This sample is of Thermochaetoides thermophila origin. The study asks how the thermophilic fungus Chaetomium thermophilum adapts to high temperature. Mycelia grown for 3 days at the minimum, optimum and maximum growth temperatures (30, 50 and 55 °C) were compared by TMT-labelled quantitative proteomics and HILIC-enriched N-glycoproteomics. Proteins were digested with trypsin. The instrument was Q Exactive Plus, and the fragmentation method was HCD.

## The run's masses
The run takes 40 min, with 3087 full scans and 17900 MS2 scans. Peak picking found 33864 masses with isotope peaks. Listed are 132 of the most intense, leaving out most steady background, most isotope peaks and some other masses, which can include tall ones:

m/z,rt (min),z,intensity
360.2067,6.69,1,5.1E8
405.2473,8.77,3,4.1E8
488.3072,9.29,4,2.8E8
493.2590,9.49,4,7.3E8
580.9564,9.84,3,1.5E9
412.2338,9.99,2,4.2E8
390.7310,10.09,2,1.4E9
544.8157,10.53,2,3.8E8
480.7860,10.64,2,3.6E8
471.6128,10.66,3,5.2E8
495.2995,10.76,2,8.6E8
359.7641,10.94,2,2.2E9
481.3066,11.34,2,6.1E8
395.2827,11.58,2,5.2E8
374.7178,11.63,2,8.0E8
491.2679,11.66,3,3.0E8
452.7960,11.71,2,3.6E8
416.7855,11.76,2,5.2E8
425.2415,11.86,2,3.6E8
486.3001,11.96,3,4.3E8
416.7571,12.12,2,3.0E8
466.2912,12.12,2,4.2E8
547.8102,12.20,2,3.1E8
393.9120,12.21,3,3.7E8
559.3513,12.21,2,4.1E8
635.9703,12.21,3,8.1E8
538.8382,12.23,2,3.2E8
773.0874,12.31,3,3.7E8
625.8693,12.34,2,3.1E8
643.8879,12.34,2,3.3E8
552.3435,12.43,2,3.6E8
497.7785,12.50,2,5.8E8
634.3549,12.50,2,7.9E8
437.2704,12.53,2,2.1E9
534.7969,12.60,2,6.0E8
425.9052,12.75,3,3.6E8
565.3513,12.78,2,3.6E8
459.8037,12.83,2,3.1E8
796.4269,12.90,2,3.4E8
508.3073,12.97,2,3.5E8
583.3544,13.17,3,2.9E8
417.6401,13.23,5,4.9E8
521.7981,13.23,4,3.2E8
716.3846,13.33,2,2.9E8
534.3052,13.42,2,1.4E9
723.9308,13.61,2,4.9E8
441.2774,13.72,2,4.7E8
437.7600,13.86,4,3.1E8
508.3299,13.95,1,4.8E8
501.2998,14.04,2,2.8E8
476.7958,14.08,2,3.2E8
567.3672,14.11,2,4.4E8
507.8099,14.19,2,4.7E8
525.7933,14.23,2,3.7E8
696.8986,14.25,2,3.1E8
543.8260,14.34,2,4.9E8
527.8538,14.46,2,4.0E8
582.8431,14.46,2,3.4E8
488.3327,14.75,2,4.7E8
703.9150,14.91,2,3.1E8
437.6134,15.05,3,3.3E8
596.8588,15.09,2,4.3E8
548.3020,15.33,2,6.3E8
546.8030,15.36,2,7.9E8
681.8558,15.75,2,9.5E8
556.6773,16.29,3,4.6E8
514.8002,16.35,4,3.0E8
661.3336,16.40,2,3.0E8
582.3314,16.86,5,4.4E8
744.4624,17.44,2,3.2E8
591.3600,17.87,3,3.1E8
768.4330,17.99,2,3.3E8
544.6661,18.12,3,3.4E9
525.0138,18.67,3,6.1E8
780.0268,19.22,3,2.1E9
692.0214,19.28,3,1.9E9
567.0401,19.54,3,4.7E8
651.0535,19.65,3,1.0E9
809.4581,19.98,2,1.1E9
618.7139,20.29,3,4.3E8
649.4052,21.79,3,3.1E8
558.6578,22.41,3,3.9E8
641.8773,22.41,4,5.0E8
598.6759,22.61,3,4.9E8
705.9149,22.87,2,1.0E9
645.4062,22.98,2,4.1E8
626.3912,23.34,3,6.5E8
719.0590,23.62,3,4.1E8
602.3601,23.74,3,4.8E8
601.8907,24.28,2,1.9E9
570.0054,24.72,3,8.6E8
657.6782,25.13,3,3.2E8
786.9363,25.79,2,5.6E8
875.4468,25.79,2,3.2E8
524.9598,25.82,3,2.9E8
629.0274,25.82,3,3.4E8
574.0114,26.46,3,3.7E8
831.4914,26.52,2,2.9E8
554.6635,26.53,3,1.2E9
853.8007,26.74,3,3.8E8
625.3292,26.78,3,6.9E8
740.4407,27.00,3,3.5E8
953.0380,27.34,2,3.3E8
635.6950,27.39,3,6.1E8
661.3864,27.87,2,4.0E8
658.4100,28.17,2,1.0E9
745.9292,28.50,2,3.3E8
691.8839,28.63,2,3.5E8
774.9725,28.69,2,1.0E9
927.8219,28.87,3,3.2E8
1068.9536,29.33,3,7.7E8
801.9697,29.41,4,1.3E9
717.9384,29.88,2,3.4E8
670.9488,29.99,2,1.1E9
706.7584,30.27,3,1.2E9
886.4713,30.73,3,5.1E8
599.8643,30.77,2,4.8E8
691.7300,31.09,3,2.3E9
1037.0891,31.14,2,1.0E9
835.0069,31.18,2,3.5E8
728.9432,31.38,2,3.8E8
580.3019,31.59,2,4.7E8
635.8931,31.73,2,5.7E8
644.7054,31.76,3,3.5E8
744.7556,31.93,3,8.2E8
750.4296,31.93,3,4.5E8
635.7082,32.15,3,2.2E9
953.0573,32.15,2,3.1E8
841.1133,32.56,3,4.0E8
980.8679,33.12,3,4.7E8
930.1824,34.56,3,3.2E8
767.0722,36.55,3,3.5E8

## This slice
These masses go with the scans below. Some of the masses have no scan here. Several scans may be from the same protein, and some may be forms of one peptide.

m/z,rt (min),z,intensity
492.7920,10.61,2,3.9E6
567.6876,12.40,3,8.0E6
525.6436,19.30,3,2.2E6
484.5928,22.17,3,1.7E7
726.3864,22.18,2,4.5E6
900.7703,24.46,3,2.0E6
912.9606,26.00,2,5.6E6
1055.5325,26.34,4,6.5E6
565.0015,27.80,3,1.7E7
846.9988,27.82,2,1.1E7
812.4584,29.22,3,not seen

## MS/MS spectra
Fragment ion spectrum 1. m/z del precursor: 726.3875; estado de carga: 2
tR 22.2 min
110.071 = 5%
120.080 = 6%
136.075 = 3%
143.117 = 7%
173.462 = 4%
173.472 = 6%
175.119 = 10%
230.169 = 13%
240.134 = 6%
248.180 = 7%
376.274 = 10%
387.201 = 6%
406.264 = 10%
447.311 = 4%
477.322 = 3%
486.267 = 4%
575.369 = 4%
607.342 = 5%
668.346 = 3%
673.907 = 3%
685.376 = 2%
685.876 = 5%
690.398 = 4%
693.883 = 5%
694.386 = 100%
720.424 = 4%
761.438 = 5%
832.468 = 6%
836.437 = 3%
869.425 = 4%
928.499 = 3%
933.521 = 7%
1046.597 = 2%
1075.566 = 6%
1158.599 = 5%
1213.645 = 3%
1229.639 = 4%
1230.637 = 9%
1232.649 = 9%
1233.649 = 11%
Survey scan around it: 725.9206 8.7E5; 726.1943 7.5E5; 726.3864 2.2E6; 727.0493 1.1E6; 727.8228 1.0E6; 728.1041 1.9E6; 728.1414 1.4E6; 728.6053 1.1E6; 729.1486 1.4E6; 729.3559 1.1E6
Sequence: [TMT6plex]-M[Oxidation]FFLHNLER (fairly confident)
Protein: DNA-directed RNA polymerase subunit (CTHT_0009270, G0S099, Chaetomium thermophilum)
Peak labels: 175.119 y(1) | 668.346 y(5) | 928.499 y(7) | 1075.566 y(8) | 607.342 b(3)-CH4SO | 720.424 b(4)-CH4SO | 694.386 parent-CH4SO 2+ | 110.071 immonium H | 120.080 immonium F | 230.169 cleaved tag

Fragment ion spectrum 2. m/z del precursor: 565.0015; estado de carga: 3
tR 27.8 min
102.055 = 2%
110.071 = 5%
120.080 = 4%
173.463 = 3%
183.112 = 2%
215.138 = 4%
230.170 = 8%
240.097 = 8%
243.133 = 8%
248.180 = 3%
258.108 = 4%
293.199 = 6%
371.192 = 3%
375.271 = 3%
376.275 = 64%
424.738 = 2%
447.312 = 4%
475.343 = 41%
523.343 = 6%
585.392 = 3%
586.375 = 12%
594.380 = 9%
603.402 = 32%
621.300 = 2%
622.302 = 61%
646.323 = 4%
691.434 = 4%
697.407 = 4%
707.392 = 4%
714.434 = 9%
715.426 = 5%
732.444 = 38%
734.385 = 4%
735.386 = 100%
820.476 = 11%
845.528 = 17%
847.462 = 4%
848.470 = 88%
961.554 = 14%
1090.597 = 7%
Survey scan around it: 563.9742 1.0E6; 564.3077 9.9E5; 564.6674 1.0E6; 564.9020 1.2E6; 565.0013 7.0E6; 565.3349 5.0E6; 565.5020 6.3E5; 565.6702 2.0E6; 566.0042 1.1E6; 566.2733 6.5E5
Sequence: [TMT6plex]-GYGDLIIEQVK[TMT6plex] (confident)
Protein: Rhomboid family membrane protein (CTHT_0066470, G0SGI7, Chaetomium thermophilum)
Peak labels: 376.275 y(1) | 475.343 y(2) | 603.402 y(3) | 732.444 y(4) | 845.528 y(5) | 622.302 b(4) | 735.386 b(5) | 848.470 b(6) | 961.554 b(7) | 1090.597 b(8) | 585.392 y(3)-H2O | 586.375 y(3)-NH3 | 714.434 y(4)-H2O | 707.392 a(5) | 820.476 a(6) | 215.138 int IE-CO | 240.097 int EQ-H2O | 243.133 int IE | 258.108 int EQ | 371.192 int IEQ | 102.055 immonium E | 230.170 cleaved tag

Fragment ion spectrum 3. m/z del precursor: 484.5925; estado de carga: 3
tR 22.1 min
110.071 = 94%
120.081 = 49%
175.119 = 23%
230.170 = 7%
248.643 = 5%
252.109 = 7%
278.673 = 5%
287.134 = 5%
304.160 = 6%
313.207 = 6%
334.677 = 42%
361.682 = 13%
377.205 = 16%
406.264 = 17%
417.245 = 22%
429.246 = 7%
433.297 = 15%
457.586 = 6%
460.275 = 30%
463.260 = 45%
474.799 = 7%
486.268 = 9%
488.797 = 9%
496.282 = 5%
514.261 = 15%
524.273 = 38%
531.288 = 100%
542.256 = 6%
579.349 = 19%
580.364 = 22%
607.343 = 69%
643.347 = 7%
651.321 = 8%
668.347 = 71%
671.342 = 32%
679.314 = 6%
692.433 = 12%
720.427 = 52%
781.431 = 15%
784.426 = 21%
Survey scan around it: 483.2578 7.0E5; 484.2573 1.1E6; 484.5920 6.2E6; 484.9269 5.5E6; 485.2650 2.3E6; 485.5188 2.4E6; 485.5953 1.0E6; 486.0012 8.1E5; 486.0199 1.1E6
Sequence: [TMT6plex]-M[Oxidation]FFLHNLER (confident)
Protein: DNA-directed RNA polymerase subunit (CTHT_0009270, G0S099, Chaetomium thermophilum)
Peak labels: 175.119 y(1) | 304.160 y(2) | 417.245 y(3) | 531.288 y(4) | 668.347 y(5) | 334.677 y(5) 2+ | 781.431 y(6) | 377.205 b(1) | 524.273 b(2) | 671.342 b(3) | 784.426 b(4) | 287.134 y(2)-NH3 | 514.261 y(4)-NH3 | 651.321 y(5)-NH3 | 460.275 b(2)-CH4SO | 607.343 b(3)-CH4SO | 720.427 b(4)-CH4SO | 496.282 a(2) | 643.347 a(3) | 463.260 parent-CH4SO 3+ | 252.109 int HN | 110.071 immonium H | 120.081 immonium F | 230.170 cleaved tag

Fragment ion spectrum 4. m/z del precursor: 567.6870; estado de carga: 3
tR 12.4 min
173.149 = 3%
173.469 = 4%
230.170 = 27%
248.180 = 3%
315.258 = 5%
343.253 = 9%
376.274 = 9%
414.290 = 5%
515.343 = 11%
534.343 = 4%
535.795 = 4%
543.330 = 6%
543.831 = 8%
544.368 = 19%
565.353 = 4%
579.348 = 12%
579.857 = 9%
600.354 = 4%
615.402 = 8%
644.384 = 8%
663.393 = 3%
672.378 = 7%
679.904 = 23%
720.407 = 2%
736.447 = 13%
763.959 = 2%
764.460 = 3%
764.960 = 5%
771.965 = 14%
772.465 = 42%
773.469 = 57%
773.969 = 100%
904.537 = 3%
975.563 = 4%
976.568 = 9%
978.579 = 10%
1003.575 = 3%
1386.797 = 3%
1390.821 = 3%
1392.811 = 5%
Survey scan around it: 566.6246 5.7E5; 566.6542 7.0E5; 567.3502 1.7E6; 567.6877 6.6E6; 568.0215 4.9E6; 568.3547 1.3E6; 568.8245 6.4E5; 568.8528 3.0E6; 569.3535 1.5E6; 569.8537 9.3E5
Sequence: [TMT6plex]-IAEEGK[TMT6plex]APAK[TMT6plex] (confident)
Protein: NAD-dependent epimerase/dehydratase domain-containing protein (CTHT_0041370, G0SA86, Chaetomium thermophilum)
Peak labels: 376.274 y(1) | 544.368 y(3) | 615.402 y(4) | 515.343 y(6) 2+ | 644.384 y(8) 2+ | 679.904 y(9) 2+ | 343.253 b(1) | 414.290 b(2) | 543.330 b(3) | 672.378 b(4) | 543.831 b(6) 2+ | 579.348 b(7) 2+ | 663.393 b(9) 2+ | 315.258 a(1) | 230.170 cleaved tag

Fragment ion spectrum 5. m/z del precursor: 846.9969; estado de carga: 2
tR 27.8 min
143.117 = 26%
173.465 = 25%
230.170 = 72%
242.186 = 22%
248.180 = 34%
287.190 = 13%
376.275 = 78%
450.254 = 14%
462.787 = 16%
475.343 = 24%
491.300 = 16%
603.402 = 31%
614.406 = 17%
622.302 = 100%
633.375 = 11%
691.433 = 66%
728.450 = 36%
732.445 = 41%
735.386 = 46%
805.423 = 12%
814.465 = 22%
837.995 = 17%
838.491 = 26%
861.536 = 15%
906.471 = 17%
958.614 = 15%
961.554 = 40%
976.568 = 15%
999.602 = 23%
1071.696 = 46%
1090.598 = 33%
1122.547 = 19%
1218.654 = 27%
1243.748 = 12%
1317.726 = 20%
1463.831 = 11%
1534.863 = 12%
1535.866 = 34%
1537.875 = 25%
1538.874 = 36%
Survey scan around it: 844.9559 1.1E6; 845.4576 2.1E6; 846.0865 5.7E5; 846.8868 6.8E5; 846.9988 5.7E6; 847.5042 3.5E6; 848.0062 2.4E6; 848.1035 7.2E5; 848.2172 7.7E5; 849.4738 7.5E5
Same neutral mass as scan 2, in a different charge state and at about the same time. Recurring here: scan 2's b(4), b(5), b(7), b(8), y(1), y(2), y(3) and y(4).
Sequence: [TMT6plex]-GYGDLIIEQVK[TMT6plex] (confident)
Protein: Rhomboid family membrane protein (CTHT_0066470, G0SGI7, Chaetomium thermophilum)
Peak labels: 376.275 y(1) | 475.343 y(2) | 603.402 y(3) | 732.445 y(4) | 958.614 y(6) | 1071.696 y(7) | 1243.748 y(9) | 287.190 b(1) | 450.254 b(2) | 622.302 b(4) | 735.386 b(5) | 961.554 b(7) | 1090.598 b(8) | 1218.654 b(9) | 1317.726 b(10) | 837.995 parent-H2O 2+ | 838.491 parent-NH3 2+ | 230.170 cleaved tag

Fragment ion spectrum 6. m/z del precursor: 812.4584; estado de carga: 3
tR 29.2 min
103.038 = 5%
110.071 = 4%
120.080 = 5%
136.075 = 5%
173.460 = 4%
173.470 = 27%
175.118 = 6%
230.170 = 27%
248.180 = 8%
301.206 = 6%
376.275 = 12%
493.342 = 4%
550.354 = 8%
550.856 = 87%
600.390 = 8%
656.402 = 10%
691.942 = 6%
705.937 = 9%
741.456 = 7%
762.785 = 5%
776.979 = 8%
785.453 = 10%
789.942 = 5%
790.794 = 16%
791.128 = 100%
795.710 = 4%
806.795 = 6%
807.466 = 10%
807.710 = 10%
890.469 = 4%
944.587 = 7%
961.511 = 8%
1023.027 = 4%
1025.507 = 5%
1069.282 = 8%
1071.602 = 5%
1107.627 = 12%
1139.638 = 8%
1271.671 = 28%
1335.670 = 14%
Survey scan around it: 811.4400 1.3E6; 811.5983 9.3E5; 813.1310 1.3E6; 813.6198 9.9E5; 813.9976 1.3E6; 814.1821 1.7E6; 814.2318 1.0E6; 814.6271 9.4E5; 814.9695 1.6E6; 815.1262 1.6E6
Sequence: [TMT6plex]-AITIK[TMT6plex]DPNVAAAITEM[Oxidation]FR (fairly confident)
Protein: Lon protease homolog, mitochondrial (PIM1, G0S8D7, Chaetomium thermophilum)
Peak labels: 175.118 y(1) | 1025.507 y(9) | 1335.670 y(12) | 301.206 b(1) | 493.342 b(5) 2+ | 550.856 b(6) 2+ | 656.402 b(8) 2+ | 705.937 b(9) 2+ | 741.456 b(10) 2+ | 776.979 b(11) 2+ | 890.469 y(8)-CH4SO | 961.511 y(9)-CH4SO | 1271.671 y(12)-CH4SO | 791.128 parent-CH4SO 3+ | 120.080 immonium F | 230.170 cleaved tag

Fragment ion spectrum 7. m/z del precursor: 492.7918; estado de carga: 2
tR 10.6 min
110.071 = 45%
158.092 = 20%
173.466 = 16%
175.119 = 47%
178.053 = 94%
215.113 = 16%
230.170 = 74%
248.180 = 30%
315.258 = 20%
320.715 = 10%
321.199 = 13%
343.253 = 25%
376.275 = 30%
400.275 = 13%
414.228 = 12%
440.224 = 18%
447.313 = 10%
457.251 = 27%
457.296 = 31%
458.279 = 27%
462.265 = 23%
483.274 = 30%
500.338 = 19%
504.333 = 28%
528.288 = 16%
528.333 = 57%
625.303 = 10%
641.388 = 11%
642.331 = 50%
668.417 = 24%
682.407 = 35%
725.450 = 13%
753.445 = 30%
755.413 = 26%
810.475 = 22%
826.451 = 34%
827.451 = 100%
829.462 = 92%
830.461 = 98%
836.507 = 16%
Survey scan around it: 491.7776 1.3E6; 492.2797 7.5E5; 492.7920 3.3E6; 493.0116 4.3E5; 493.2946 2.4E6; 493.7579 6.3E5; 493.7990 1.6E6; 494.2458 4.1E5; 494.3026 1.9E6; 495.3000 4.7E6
Sequence: [TMT6plex]-LNAPGAGR (confident)
Protein: Conserved oligomeric Golgi complex subunit 3 (CTHT_0016260, G0S277, Chaetomium thermophilum)
Peak labels: 175.119 y(1) | 457.251 y(5) | 528.288 y(6) | 642.331 y(7) | 343.253 b(1) | 457.296 b(2) | 528.333 b(3) | 682.407 b(5) | 753.445 b(6) | 158.092 y(1)-NH3 | 215.113 y(2)-NH3 | 440.224 y(5)-NH3 | 625.303 y(7)-NH3 | 315.258 a(1) | 500.338 a(3) | 725.450 a(6) | 230.170 cleaved tag

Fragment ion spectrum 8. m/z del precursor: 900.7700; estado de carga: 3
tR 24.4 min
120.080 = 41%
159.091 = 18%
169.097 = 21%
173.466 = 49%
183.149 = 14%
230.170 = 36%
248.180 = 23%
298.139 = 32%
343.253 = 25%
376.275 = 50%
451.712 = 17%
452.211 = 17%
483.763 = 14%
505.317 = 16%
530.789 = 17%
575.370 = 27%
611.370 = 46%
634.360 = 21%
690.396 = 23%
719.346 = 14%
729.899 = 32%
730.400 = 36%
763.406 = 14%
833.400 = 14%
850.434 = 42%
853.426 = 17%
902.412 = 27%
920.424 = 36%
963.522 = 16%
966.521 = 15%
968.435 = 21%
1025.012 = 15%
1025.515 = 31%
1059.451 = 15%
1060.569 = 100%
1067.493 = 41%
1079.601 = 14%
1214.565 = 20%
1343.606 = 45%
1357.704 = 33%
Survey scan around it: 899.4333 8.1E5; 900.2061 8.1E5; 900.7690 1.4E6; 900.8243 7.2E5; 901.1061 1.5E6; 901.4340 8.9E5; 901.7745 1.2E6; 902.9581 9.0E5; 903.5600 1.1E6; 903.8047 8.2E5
Sequence: [TMT6plex]-SSSNNNSFFEPAEPLSEEEK[TMT6plex] (confident)
Protein: Lon protease homolog, mitochondrial (PIM1, G0S8D7, Chaetomium thermophilum)
Peak labels: 376.275 y(1) | 505.317 y(2) | 634.360 y(3) | 763.406 y(4) | 850.434 y(5) | 963.522 y(6) | 1060.569 y(7) | 530.789 y(7) 2+ | 1357.704 y(10) | 719.346 b(5) | 833.400 b(6) | 920.424 b(7) | 1067.493 b(8) | 1214.565 b(9) | 1343.606 b(10) | 902.412 b(7)-H2O | 169.097 int PA | 298.139 int EPA | 120.080 immonium F | 230.170 cleaved tag

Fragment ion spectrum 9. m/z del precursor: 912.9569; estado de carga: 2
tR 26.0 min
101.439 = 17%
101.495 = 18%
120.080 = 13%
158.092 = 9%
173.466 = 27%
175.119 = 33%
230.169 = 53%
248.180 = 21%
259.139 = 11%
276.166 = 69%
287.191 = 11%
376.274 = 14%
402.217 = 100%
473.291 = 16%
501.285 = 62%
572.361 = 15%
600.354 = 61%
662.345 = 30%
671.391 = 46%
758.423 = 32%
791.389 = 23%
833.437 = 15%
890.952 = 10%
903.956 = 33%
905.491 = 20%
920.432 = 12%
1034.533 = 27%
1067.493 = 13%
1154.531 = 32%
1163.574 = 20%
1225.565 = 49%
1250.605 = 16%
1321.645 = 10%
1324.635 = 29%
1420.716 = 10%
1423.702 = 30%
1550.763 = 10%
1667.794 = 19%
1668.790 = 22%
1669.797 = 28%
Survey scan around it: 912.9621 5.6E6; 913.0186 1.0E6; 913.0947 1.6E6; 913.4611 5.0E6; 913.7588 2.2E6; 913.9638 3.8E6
Sequence: [TMT6plex]-GDVVASFEESAVETR (confident)
Protein: Lon protease homolog, mitochondrial (PIM1, G0S8D7, Chaetomium thermophilum)
Peak labels: 175.119 y(1) | 276.166 y(2) | 662.345 y(6) | 791.389 y(7) | 920.432 y(8) | 1067.493 y(9) | 1154.531 y(10) | 1225.565 y(11) | 1324.635 y(12) | 1423.702 y(13) | 287.191 b(1) | 402.217 b(2) | 501.285 b(3) | 600.354 b(4) | 671.391 b(5) | 758.423 b(6) | 905.491 b(7) | 1034.533 b(8) | 1163.574 b(9) | 1250.605 b(10) | 1321.645 b(11) | 1420.716 b(12) | 158.092 y(1)-NH3 | 259.139 y(2)-NH3 | 473.291 a(3) | 572.361 a(4) | 903.956 parent-H2O 2+ | 120.080 immonium F | 230.169 cleaved tag

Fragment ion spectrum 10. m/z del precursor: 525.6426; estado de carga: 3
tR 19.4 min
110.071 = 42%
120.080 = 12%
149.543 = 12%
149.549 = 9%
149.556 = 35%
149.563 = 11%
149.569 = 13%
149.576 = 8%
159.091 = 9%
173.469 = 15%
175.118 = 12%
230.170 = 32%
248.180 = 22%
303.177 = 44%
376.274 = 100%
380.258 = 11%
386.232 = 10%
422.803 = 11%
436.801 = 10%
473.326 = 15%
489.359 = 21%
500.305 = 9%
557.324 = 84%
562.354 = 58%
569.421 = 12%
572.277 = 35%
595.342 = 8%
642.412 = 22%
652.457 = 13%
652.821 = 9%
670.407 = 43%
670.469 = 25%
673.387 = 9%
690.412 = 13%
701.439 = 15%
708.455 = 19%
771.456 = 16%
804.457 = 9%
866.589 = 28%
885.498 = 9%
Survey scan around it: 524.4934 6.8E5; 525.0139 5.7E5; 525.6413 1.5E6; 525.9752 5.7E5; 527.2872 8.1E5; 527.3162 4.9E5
Sequence: [TMT6plex]-AAAGGITNQWK[TMT6plex] (fairly confident)
Protein: NAD-dependent epimerase/dehydratase domain-containing protein (CTHT_0041370, G0SA86, Chaetomium thermophilum)
Peak labels: 376.274 y(1) | 562.354 y(2) | 690.412 y(3) | 804.457 y(4) | 500.305 b(4) | 557.324 b(5) | 670.407 b(6) | 771.456 b(7) | 885.498 b(8) | 673.387 y(3)-NH3 | 642.412 a(6) | 159.091 immonium W | 230.170 cleaved tag

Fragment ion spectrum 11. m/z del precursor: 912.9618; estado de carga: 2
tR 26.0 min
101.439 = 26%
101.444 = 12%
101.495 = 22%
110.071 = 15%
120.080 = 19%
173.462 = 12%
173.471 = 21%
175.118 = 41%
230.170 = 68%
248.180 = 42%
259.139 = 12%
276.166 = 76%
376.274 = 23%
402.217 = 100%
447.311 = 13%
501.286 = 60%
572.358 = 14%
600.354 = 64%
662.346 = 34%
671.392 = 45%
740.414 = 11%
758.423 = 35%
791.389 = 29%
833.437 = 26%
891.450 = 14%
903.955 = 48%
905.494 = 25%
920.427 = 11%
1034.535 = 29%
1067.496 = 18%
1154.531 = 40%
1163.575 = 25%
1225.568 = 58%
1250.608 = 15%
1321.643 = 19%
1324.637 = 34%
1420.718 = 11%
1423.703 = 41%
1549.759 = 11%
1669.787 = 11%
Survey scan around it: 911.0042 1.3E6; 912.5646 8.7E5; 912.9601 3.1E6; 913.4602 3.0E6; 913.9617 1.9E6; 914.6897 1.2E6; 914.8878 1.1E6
Same precursor as scan 9 and at about the same time. The peaks in common include that scan's y(6), y(7), y(8), y(9), y(10), y(11), y(12) and y(13).
Sequence: [TMT6plex]-GDVVASFEESAVETR (confident)
Protein: Lon protease homolog, mitochondrial (PIM1, G0S8D7, Chaetomium thermophilum)
Peak labels: 175.118 y(1) | 276.166 y(2) | 662.346 y(6) | 791.389 y(7) | 920.427 y(8) | 1067.496 y(9) | 1154.531 y(10) | 1225.568 y(11) | 1324.637 y(12) | 1423.703 y(13) | 402.217 b(2) | 501.286 b(3) | 600.354 b(4) | 671.392 b(5) | 758.423 b(6) | 905.494 b(7) | 1034.535 b(8) | 1163.575 b(9) | 1250.608 b(10) | 1321.643 b(11) | 1420.718 b(12) | 1549.759 b(13) | 259.139 y(2)-NH3 | 740.414 b(6)-H2O | 572.358 a(4) | 903.955 parent-H2O 2+ | 120.080 immonium F | 230.170 cleaved tag

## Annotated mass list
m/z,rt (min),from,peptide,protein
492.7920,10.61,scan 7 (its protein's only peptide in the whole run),[TMT6plex]-LNAPGAGR,Conserved oligomeric Golgi complex subunit 3 (G0S277) (rests on one peptide)
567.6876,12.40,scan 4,[TMT6plex]-IAEEGK[TMT6plex]APAK[TMT6plex],NAD-dependent epimerase/dehydratase domain-containing protein (G0SA86)
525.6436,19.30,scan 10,[TMT6plex]-AAAGGITNQWK[TMT6plex],NAD-dependent epimerase/dehydratase domain-containing protein (G0SA86)
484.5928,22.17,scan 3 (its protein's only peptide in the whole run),[TMT6plex]-M[Oxidation]FFLHNLER,DNA-directed RNA polymerase subunit (G0S099) (rests on one peptide)
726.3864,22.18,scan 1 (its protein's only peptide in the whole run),[TMT6plex]-M[Oxidation]FFLHNLER,DNA-directed RNA polymerase subunit (G0S099) (rests on one peptide)
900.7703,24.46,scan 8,[TMT6plex]-SSSNNNSFFEPAEPLSEEEK[TMT6plex],PIM1
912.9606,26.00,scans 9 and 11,[TMT6plex]-GDVVASFEESAVETR,PIM1
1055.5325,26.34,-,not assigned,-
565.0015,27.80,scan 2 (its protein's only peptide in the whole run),[TMT6plex]-GYGDLIIEQVK[TMT6plex],Rhomboid family membrane protein (G0SGI7) (rests on one peptide)
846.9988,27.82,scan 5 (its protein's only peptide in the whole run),[TMT6plex]-GYGDLIIEQVK[TMT6plex],Rhomboid family membrane protein (G0SGI7) (rests on one peptide)
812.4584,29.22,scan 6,[TMT6plex]-AITIK[TMT6plex]DPNVAAAITEM[Oxidation]FR,PIM1

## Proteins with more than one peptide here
- Scans 4 and 10: 2 peptides of NAD-dependent epimerase/dehydratase domain-containing protein (CTHT_0041370, G0SA86, Chaetomium thermophilum). These scans cover residues 81-91 and 207-216 of its 235 residues.
- Scans 6, 8, 9 and 11: 3 peptides of Lon protease homolog, mitochondrial (PIM1, G0S8D7, Chaetomium thermophilum). These scans cover residues 74-93, 199-216 and 316-330 of its 1143 residues.